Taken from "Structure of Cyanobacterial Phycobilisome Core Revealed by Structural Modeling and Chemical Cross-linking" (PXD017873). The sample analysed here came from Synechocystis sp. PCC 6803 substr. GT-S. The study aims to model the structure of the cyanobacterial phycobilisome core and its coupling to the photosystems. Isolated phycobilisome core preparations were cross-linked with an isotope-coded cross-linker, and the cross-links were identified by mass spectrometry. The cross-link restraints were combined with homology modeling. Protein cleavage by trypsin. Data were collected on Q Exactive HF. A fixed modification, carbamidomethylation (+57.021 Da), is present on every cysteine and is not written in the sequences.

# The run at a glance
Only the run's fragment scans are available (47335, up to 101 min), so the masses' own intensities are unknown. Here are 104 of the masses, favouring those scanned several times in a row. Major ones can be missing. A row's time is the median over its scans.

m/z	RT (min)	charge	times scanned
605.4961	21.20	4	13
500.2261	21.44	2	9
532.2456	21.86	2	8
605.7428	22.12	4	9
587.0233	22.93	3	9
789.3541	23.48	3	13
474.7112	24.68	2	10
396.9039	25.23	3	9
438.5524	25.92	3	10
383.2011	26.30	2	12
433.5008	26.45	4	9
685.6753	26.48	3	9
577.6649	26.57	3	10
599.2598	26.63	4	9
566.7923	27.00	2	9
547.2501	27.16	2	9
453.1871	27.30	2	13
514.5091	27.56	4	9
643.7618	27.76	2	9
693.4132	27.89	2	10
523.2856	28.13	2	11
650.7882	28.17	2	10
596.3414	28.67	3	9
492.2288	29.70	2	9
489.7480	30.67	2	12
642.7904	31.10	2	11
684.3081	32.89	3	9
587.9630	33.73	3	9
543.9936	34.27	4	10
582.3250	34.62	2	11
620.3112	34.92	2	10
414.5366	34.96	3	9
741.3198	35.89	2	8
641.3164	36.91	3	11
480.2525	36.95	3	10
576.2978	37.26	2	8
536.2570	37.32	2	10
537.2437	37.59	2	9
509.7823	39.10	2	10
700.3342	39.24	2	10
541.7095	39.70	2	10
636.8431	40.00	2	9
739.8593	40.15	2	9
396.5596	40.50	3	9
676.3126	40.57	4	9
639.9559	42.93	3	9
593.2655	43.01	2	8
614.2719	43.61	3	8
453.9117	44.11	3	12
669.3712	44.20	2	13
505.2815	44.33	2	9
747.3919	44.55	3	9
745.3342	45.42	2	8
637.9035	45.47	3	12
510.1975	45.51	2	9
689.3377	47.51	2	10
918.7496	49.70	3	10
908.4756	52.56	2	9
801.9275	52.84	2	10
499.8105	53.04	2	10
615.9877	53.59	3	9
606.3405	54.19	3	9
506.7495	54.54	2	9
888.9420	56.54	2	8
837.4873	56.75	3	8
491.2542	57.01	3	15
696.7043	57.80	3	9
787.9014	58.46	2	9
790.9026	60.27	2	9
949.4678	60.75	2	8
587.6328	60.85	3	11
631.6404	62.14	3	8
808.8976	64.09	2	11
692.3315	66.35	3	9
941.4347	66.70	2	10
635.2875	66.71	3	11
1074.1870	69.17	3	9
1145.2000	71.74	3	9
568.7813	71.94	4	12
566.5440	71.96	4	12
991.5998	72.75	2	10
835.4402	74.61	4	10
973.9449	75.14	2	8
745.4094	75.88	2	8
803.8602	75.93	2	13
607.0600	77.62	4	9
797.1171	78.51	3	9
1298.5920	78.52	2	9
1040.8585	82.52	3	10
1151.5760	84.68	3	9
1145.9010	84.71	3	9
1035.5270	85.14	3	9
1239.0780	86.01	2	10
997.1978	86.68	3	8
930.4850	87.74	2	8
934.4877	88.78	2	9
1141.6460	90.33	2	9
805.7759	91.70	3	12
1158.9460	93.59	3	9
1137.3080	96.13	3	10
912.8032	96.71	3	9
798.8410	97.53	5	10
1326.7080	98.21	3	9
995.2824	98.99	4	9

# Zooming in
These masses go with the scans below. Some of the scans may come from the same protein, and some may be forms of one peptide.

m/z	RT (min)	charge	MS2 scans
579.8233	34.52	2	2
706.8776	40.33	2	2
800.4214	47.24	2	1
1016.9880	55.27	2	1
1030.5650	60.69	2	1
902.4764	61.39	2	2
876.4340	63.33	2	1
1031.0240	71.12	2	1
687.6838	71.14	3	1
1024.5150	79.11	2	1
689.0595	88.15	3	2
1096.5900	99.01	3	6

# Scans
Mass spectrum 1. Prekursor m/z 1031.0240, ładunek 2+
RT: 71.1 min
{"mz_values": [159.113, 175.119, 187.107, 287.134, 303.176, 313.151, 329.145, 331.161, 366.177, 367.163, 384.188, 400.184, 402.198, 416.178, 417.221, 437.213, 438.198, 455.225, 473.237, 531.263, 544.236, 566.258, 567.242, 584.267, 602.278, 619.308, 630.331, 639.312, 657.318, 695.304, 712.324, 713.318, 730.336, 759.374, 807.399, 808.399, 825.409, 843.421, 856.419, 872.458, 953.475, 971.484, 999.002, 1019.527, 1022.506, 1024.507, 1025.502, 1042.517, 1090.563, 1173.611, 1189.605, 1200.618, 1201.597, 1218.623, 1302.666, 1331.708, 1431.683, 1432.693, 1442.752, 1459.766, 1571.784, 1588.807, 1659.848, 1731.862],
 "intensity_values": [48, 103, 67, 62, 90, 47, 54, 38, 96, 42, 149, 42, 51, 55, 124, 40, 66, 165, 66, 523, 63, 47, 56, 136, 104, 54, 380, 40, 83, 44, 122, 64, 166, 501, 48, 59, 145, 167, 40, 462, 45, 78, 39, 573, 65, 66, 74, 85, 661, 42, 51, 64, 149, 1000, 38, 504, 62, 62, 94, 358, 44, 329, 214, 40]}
Call: SVGSAAEQIQAFLEVNNQR
Confidence in the match: 99%
Source protein: Sll0752 protein (sll0752, Q55627)
Annotated peaks: {"y10": 1218.623, "y9": 1090.563, "y8": 1019.527, "y4": 531.263, "y11": 1331.708, "y6": 759.374, "y7": 872.458, "y5": 630.331, "y12": 1459.766, "y13": 1588.807, "y14": 1659.848, "b9": 843.421, "b8": 730.336, "b6-H2O": 455.225, "b5-H2O": 384.188, "y10-NH3": 1201.597, "b9-H2O": 825.409, "b7-H2O": 584.267, "y3": 417.221, "b8-H2O": 712.324, "b7": 602.278, "y1": 175.119, "y2": 303.176, "b11": 1042.517, "b10": 971.484, "b11-H2O M+1": 1025.502, "b2": 187.107, "b6": 473.237, "b11-H2O": 1024.507, "p-NH3^2": 1022.506, "y10-H2O": 1200.618, "GSAA internal": 287.134, "AEQ internal": 329.145, "b5": 402.198, "a2": 159.113, "b4-H2O": 313.151, "b10-H2O": 953.475, "y13-NH3": 1571.784, "AAEQ internal": 400.184, "b13": 1302.666, "b4": 331.161}

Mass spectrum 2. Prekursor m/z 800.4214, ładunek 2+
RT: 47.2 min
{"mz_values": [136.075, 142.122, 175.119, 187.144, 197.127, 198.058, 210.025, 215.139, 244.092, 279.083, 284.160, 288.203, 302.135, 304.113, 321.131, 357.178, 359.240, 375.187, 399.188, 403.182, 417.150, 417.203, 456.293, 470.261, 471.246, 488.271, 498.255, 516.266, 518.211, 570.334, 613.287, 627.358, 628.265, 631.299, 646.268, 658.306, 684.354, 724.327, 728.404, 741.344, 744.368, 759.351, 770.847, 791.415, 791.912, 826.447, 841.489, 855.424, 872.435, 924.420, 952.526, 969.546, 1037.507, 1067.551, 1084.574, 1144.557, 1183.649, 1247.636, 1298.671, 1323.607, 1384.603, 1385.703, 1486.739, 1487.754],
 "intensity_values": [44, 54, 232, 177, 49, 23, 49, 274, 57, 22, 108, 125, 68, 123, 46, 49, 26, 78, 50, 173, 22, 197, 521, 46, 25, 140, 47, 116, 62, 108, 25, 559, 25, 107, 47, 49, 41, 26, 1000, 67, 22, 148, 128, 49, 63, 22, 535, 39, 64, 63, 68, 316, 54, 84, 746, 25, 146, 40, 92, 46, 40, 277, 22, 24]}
Call: ITSDVDQLTGNPALR
Confidence in the match: 99%
Source protein: Sll0752 protein (sll0752, Q55627)
Annotated peaks: {"y7": 728.404, "y10": 1084.574, "y6": 627.358, "y8": 841.489, "y4": 456.293, "y9": 969.546, "y13": 1385.703, "b2": 215.139, "y1": 175.119, "a2": 187.144, "TSDV internal": 403.182, "b7": 759.351, "y11": 1183.649, "a5": 488.271, "y2": 288.203, "TSD internal": 304.113, "b5": 516.266, "y5": 570.334, "b3-H2O": 284.160, "b6": 631.299, "y12": 1298.671, "y10-NH3": 1067.551, "y9-NH3": 952.526, "SDV internal": 302.135, "b7-H2O": 741.344, "b8": 872.435, "p-NH3^2": 791.912, "DQ internal": 244.092, "b4-H2O": 399.188, "p-H2O^2": 791.415, "DQL internal": 357.178, "b2-H2O": 197.127, "b5-H2O": 498.255, "y13-H2O^2": 684.354, "y3": 359.240, "b6-H2O": 613.287, "b11": 1144.557, "y14 M+1": 1487.754, "y14": 1486.739}

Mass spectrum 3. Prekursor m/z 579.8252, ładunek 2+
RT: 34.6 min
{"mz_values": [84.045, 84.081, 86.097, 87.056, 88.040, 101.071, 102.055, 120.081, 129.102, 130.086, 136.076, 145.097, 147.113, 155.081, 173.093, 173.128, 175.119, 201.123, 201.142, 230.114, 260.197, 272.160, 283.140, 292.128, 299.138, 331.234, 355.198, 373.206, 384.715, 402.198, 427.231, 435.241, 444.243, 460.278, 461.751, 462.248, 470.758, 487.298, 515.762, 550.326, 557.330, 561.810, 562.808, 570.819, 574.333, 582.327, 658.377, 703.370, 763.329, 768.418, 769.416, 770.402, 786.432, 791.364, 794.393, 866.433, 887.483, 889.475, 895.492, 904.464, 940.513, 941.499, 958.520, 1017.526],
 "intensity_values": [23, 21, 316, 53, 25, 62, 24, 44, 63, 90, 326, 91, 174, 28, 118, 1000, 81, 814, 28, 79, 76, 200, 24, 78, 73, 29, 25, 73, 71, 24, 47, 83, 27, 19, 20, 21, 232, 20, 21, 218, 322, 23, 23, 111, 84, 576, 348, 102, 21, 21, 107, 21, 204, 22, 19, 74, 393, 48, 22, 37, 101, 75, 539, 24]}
Call: SLATQTPEALK
Confidence in the match: 90%
Source protein: Sll0752 protein (sll0752, Q55627)
Annotated peaks: {"a2": 173.128, "b2": 201.123, "y9": 958.520, "y8": 887.483, "y6": 658.377, "y5": 557.330, "imm L/I": 86.097, "y9-H2O^2": 470.758, "y7": 786.432, "b3": 272.160, "y1": 147.113, "AT internal": 173.093, "p-H2O^2": 570.819, "y7-NH3": 769.416, "y9-H2O": 940.513, "AT-CO internal": 145.097, "y1-NH3": 130.086, "y8-H2O^2": 435.241, "TQ internal": 230.114, "y2": 260.197, "y9-NH3": 941.499, "b4": 373.206, "y7-H2O^2": 384.715, "y1-H2O": 129.102, "imm Q": 101.071, "y3": 331.234, "AT-H2O internal": 155.081, "y8^2": 444.243, "b4-H2O": 355.198, "imm E": 102.055, "ATQT internal": 402.198, "imm E-H2O": 84.045, "y7-H2O": 768.418, "imm K-NH3": 84.081, "y4": 460.278}
Probably co-isolated: AGYYESAGALR, 2+, precursor 579.28. Ions: y1 175.119, b3 292.128, y5 487.298, y6 574.333, y7 703.370, y8 866.433

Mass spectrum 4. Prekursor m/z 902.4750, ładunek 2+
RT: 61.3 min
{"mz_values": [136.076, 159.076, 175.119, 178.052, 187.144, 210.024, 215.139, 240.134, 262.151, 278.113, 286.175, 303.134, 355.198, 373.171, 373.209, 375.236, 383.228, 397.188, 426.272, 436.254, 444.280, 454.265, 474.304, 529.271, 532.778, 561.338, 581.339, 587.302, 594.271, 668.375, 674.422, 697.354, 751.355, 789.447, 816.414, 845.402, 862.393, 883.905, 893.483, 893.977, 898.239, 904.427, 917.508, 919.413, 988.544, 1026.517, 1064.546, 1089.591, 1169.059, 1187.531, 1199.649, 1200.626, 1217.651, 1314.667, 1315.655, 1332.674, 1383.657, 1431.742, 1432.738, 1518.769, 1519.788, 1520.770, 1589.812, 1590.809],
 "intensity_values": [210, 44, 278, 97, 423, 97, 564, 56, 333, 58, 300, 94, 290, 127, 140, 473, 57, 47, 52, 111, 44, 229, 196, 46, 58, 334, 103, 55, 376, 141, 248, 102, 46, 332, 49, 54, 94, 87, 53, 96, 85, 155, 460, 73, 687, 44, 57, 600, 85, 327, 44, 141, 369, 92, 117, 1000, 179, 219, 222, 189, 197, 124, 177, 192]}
Call: TLASVDQTAQDLSVLSR
Confidence in the match: 99%
Source protein: Sll0752 protein (sll0752, Q55627)
Annotated peaks: {"y12": 1332.674, "y9": 988.544, "y10": 1089.591, "b2": 215.139, "y3": 375.236, "y8": 917.508, "a2": 187.144, "y11": 1217.651, "y5": 561.338, "y2": 262.151, "y7": 789.447, "b3": 286.175, "b4-H2O": 355.198, "y1": 175.119, "y6": 674.422, "b5-H2O": 454.265, "y13 M+1": 1432.738, "y13": 1431.742, "y4": 474.304, "y15 M+1": 1590.809, "y14": 1518.769, "y15": 1589.812, "y11-NH3": 1200.626, "b4": 373.209, "ASVD internal": 373.171, "y12-NH3": 1315.655, "b7-H2O": 697.354, "y12-H2O": 1314.667, "b6": 587.302, "b8": 816.414, "AS internal": 159.076, "y11-H2O": 1199.649}

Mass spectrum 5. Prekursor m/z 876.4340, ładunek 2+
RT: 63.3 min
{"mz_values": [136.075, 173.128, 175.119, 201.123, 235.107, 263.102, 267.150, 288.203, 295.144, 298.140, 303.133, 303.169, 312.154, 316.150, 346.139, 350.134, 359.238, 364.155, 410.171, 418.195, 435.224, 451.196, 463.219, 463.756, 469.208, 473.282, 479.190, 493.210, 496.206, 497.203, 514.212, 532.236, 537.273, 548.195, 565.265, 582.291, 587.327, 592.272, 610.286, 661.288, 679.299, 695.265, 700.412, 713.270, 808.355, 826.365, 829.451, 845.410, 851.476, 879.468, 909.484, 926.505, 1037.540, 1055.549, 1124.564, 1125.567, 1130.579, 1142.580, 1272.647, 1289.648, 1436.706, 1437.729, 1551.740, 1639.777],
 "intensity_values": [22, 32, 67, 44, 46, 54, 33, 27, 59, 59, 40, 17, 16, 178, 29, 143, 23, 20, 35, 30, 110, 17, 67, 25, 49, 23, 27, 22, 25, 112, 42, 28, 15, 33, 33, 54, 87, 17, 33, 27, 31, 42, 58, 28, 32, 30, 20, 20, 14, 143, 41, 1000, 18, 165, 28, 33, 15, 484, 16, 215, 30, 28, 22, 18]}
Call: ISDFFSEPEINNAIR
Confidence in the match: 99%
Source protein: Sll0752 protein (sll0752, Q55627)
Annotated peaks: {"y8": 926.505, "y10": 1142.580, "y11": 1289.648, "b3": 316.150, "y9": 1055.549, "SDF internal": 350.134, "SDFF internal": 497.203, "a4": 435.224, "y5": 587.327, "b4": 463.219, "y1": 175.119, "b3-H2O": 298.140, "FF internal": 295.144, "y6": 700.412, "DF internal": 263.102, "a5": 582.291, "FS internal": 235.107, "b2": 201.123, "y8-NH3": 909.484, "DFF internal": 410.171, "b5": 610.286, "FF-CO internal": 267.150, "y10-H2O M+1": 1125.567, "a2": 173.128, "b7-H2O": 808.355, "y12": 1436.706, "b7": 826.365, "y10-H2O": 1124.564, "y2": 288.203, "y8^2": 463.756, "y3": 359.238, "y4": 473.282, "y13": 1551.740, "y7": 829.451, "y9-H2O": 1037.540, "b5-H2O": 592.272}

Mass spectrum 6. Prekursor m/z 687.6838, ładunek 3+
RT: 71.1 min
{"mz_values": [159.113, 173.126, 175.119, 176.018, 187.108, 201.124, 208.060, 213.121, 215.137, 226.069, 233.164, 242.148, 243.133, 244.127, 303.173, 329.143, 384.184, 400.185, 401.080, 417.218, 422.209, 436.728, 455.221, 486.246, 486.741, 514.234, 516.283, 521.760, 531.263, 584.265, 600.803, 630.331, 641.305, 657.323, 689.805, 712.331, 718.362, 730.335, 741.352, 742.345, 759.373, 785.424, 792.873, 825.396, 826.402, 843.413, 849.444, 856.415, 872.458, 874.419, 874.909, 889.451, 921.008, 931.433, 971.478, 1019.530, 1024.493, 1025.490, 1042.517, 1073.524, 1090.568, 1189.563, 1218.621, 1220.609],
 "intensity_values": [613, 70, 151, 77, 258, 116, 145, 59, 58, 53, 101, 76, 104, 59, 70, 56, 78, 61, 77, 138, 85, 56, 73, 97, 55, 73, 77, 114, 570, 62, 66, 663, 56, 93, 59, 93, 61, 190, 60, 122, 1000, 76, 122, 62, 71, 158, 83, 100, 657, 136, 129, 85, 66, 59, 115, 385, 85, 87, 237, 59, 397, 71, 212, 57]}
The same neutral mass as scan 1, at another charge and at about the same time. Shared peaks include scan 1's y3, y4, y5, y6, y7, y8, y9 and y10.
Call: SVGSAAEQIQAFLEVNNQR
Confidence in the match: 99%
Source protein: Sll0752 protein (sll0752, Q55627)
Annotated peaks: {"y6": 759.373, "y5": 630.331, "y7": 872.458, "a2": 159.113, "y4": 531.263, "y9": 1090.568, "y8": 1019.530, "b2": 187.108, "b11": 1042.517, "y10": 1218.621, "b8": 730.335, "b9": 843.413, "y1": 175.119, "y3": 417.218, "y6-NH3": 742.345, "b10": 971.478, "LE internal": 243.133, "b8-H2O": 712.331, "b11-NH3": 1025.490, "b11-H2O": 1024.493, "b5-H2O": 384.184, "QI internal": 242.148, "y4-NH3": 514.234, "b6-H2O": 455.221, "b9-NH3": 826.402, "y2": 303.173, "y10-H2O^2": 600.803, "b7-H2O": 584.265, "b9-H2O": 825.396, "AAEQ internal": 400.185, "y6-H2O": 741.352, "b3": 244.127, "y9-NH3": 1073.524, "LE-CO internal": 215.137, "y7^2": 436.728, "AEQ internal": 329.143}

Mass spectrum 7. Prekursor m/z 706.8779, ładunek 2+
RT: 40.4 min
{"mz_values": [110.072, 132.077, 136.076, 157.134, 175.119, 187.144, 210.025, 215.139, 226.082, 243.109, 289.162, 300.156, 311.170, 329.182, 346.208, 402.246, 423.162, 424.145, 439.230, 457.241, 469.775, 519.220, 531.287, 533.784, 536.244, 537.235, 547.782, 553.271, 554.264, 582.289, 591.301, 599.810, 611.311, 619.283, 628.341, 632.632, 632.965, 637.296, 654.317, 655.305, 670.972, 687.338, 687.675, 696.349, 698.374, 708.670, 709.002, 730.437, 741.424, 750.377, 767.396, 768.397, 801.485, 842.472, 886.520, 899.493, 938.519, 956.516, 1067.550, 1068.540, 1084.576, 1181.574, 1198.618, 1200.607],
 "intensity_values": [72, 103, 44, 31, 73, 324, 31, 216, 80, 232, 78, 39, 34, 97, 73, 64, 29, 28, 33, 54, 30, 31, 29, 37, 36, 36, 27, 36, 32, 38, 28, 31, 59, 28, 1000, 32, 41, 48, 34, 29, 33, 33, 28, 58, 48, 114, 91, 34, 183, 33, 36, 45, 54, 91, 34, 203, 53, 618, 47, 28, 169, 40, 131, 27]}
Call: TLNQGGTIPEINR
Confidence in the match: 99%
Source protein: Sll0752 protein (sll0752, Q55627)
Annotated peaks: {"y5": 628.341, "y9": 956.516, "a2": 187.144, "NQ internal": 243.109, "b2": 215.139, "y8": 899.493, "y6": 741.424, "y10": 1084.576, "y11": 1198.618, "b3": 329.182, "y7": 842.472, "y2": 289.162, "y1": 175.119, "y3": 402.246, "y5-NH3": 611.311, "b4": 457.241, "y10-NH3": 1067.550, "y10-H2O^2": 533.784, "b6-H2O": 553.271, "b7-H2O": 654.317, "b3-H2O": 311.170, "b4-H2O": 439.230, "y11^2": 599.810, "b7-NH3": 655.305, "y4": 531.287, "y11-NH3^2": 591.301}

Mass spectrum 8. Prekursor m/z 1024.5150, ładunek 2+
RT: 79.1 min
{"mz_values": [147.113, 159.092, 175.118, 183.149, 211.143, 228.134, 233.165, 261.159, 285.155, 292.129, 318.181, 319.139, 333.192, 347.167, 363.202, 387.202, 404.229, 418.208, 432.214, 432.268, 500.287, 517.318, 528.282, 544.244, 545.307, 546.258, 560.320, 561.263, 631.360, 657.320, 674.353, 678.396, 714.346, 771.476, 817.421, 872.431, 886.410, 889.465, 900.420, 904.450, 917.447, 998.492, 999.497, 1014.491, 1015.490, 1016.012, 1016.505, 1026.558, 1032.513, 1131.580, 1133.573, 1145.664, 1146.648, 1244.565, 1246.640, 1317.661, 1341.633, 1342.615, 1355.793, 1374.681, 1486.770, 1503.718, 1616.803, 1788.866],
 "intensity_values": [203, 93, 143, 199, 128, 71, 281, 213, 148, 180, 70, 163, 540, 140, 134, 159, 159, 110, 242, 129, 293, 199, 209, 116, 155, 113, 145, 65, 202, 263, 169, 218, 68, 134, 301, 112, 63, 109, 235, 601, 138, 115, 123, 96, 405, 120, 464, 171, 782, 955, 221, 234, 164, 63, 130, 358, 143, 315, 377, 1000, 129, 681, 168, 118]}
Call: not identified

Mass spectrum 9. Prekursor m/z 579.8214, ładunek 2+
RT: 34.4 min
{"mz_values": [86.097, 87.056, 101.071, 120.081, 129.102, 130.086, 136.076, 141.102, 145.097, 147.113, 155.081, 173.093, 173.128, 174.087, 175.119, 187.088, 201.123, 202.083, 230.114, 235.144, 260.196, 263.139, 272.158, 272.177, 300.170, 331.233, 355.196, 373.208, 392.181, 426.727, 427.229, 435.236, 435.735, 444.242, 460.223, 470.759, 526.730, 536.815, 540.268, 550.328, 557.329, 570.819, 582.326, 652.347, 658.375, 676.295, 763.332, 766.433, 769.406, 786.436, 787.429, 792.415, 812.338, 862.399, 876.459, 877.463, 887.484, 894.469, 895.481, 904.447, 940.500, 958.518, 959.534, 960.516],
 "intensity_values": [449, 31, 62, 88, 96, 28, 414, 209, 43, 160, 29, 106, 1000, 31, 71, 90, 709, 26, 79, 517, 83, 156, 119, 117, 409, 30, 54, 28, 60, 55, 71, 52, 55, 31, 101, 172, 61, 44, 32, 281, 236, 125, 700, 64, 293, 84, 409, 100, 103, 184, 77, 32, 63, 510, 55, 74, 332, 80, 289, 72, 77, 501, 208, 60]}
Same precursor as scan 3 and at about the same time. Shared peaks include scan 3's y2, y3, y5, y6, y7, y8, y8^2 and y9.
Call: SLATQTPEALK
Confidence in the match: 99%
Source protein: Sll0752 protein (sll0752, Q55627)
Annotated peaks: {"a2": 173.128, "b2": 201.123, "y9": 958.518, "imm L/I": 86.097, "y8": 887.484, "y6": 658.375, "y5": 557.329, "y7": 786.436, "y9-H2O^2": 470.759, "y1": 147.113, "p-H2O^2": 570.819, "b3": 272.158, "AT internal": 173.093, "y7-NH3": 769.406, "y1-H2O": 129.102, "y2": 260.196, "TQ internal": 230.114, "y9-H2O": 940.500, "imm Q": 101.071, "y8-NH3^2": 435.735, "b4-H2O": 355.196, "y8-H2O^2": 435.236, "AT-CO internal": 145.097, "y8^2": 444.242, "y3": 331.233, "AT-H2O internal": 155.081, "y1-NH3": 130.086, "b4": 373.208}

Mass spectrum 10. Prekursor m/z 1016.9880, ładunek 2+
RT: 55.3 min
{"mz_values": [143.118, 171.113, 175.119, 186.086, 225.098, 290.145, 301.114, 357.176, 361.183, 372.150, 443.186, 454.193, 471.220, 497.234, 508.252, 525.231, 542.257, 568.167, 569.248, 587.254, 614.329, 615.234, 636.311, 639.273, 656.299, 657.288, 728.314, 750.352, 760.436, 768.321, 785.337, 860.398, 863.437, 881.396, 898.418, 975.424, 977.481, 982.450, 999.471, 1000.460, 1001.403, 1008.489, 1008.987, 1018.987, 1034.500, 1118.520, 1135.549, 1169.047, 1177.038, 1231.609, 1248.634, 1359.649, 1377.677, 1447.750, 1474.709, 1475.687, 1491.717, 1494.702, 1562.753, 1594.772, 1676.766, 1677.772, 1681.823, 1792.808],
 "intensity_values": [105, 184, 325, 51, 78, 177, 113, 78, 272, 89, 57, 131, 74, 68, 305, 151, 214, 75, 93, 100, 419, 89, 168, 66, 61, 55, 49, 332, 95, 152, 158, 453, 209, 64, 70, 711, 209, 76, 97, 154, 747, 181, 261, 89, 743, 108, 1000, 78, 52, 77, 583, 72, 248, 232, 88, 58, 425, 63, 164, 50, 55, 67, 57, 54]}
Call: AVADNANELTGNLNQFADR
Confidence in the match: 99%
Source protein: Sll0752 protein (sll0752, Q55627)
Annotated peaks: {"y10": 1135.549, "y9": 1034.500, "y11": 1248.634, "y13": 1491.717, "y6": 750.352, "y1": 175.119, "y4": 508.252, "y3": 361.183, "y12": 1377.677, "b6": 542.257, "y8": 977.481, "y7": 863.437, "b2": 171.113, "y2": 290.145, "y5": 636.311, "y14": 1562.753, "b8": 785.337, "b8-NH3": 768.321, "b6-NH3": 525.231, "b5-NH3": 454.193, "ADN internal": 301.114, "y10-NH3": 1118.520, "a2": 143.118, "b10": 999.471, "ADNA internal": 372.150, "b4": 357.176, "y11-NH3": 1231.609, "b10-NH3": 982.450, "b5": 471.220, "b9": 898.418, "b7-NH3": 639.273, "b9-NH3": 881.396, "b7": 656.299, "NA internal": 186.086}

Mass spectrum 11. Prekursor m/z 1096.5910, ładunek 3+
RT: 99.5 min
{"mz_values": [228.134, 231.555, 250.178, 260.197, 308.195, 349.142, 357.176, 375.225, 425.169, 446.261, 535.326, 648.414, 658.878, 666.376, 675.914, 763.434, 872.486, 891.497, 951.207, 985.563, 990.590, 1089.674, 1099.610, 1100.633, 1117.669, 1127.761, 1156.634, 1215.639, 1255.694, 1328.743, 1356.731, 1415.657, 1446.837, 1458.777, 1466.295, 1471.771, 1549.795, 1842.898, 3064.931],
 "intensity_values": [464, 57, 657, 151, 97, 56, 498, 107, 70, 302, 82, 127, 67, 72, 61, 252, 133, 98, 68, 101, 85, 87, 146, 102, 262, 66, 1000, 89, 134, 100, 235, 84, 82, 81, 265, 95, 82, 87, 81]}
Call: NLEPPLVQLLTQVNEQDTVGNLNQALADLK
Confidence in the match: 99%
Source protein: Sll0752 protein (sll0752, Q55627)
Annotated peaks: {"y11": 1156.634, "b3": 357.176, "b2": 228.134, "y4": 446.261, "y27^2": 1466.295, "b10": 1117.669, "b7": 763.434, "y13": 1356.731, "y2": 260.197, "y10": 1099.610, "y12": 1255.694, "y8": 872.486, "y3": 375.225, "b10-NH3": 1100.633, "y9": 985.563, "b12-H2O": 1328.743, "b8": 891.497, "PPL internal": 308.195, "y14": 1471.771, "y17": 1842.898, "PPLVQ internal": 535.326}

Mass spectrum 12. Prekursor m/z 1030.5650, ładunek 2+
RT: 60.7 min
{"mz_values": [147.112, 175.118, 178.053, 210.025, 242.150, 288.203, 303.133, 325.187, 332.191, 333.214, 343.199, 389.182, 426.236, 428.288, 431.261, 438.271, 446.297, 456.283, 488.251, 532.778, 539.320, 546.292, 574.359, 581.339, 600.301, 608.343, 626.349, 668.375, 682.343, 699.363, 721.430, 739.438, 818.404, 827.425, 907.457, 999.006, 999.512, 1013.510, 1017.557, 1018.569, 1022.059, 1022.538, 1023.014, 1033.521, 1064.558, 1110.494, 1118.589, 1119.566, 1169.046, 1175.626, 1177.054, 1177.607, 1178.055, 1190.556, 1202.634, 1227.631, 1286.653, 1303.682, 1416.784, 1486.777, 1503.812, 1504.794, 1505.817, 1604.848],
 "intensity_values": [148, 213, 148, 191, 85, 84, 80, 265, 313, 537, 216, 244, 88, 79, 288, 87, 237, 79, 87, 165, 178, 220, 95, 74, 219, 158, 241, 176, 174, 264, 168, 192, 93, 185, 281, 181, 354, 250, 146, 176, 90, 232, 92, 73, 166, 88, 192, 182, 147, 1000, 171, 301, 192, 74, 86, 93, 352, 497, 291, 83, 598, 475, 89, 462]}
Call: LGATLTSLQGTSDQLQISVK
Confidence in the match: 99%
Source protein: Sll0752 protein (sll0752, Q55627)
Annotated peaks: {"y11": 1175.626, "y14": 1503.812, "y3": 333.214, "y12": 1303.682, "y15": 1604.848, "y12-NH3": 1286.653, "y13": 1416.784, "b4-H2O": 325.187, "b7-H2O": 626.349, "y4": 446.297, "b4": 343.199, "y10": 1118.589, "b8-H2O": 739.438, "b6-H2O": 539.320, "y9 M+1": 1018.569, "y1": 147.112, "y9": 1017.557, "y5": 574.359, "b13-H2O": 1227.631, "p-NH3^2": 1022.059, "b5-H2O": 438.271, "b3": 242.150, "b15": 1486.777, "y4-H2O": 428.288, "b5": 456.283}

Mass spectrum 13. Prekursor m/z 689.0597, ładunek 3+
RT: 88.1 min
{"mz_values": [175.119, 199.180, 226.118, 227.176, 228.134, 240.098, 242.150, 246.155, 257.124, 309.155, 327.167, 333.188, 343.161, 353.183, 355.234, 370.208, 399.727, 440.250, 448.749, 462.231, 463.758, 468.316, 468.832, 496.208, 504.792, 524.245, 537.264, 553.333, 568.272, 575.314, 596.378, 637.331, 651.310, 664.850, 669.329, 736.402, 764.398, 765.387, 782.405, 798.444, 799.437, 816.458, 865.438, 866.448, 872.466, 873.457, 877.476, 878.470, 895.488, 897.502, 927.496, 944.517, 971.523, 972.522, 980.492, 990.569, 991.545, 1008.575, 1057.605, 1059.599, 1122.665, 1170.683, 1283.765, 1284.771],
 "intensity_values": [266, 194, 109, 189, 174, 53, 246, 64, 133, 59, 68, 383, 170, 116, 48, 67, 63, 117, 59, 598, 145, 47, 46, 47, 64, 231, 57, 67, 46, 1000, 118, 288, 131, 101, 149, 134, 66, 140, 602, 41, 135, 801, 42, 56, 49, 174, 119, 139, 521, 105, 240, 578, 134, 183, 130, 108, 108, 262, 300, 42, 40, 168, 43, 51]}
Call: LNDPQTIILLQQLLESAR
Confidence in the match: 99%
Source protein: Sll0752 protein (sll0752, Q55627)
Annotated peaks: {"y5": 575.314, "y7": 816.458, "b7": 782.405, "y4": 462.231, "y8": 944.517, "b8": 895.488, "y3": 333.188, "y9": 1057.605, "y1": 175.119, "b9": 1008.575, "LQ internal": 242.150, "y8-NH3": 927.496, "II-CO internal": 199.180, "II internal": 227.176, "b2": 228.134, "b3": 343.161, "y10": 1170.683, "y8-H2O^2": 463.758, "b8-NH3": 878.470, "y7-NH3": 799.437, "QQ internal": 257.124, "b6-H2O": 651.310, "b8-H2O": 877.476, "PQTI internal": 440.250, "PQ internal": 226.118, "b9-H2O": 990.569, "b9-NH3": 991.545, "PQT internal": 327.167, "PQTII internal": 553.333, "LQQ internal": 370.208, "b7-H2O": 764.398, "y2": 246.155, "y7-H2O^2": 399.727, "PQT-H2O internal": 309.155, "y11 M+1": 1284.771, "LLQ internal": 355.234, "ILLQ internal": 468.316, "b5": 568.272, "y11": 1283.765, "y7-H2O": 798.444}

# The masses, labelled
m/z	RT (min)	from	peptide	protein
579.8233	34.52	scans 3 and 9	SLATQTPEALK	Sll0752 protein (Q55627)
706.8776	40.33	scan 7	TLNQGGTIPEINR	Sll0752 protein (Q55627)
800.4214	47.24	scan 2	ITSDVDQLTGNPALR	Sll0752 protein (Q55627)
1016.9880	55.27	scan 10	AVADNANELTGNLNQFADR	Sll0752 protein (Q55627)
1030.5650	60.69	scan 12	LGATLTSLQGTSDQLQISVK	Sll0752 protein (Q55627)
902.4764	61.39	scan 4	TLASVDQTAQDLSVLSR	Sll0752 protein (Q55627)
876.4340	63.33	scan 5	ISDFFSEPEINNAIR	Sll0752 protein (Q55627)
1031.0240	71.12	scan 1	SVGSAAEQIQAFLEVNNQR	Sll0752 protein (Q55627)
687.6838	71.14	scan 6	SVGSAAEQIQAFLEVNNQR	Sll0752 protein (Q55627)
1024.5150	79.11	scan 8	unknown	-
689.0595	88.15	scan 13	LNDPQTIILLQQLLESAR	Sll0752 protein (Q55627)
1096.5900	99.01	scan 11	NLEPPLVQLLTQVNEQDTVGNLNQALADLK	Sll0752 protein (Q55627)

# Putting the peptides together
- Scans 1, 2, 3, 4, 5, 6, 7, 9, 10, 11, 12 and 13: 10 peptides of Sll0752 protein (sll0752, Q55627). These scans cover residues 3-28, 56-72, 80-92, 96-201 and 210-224 of its 287 residues.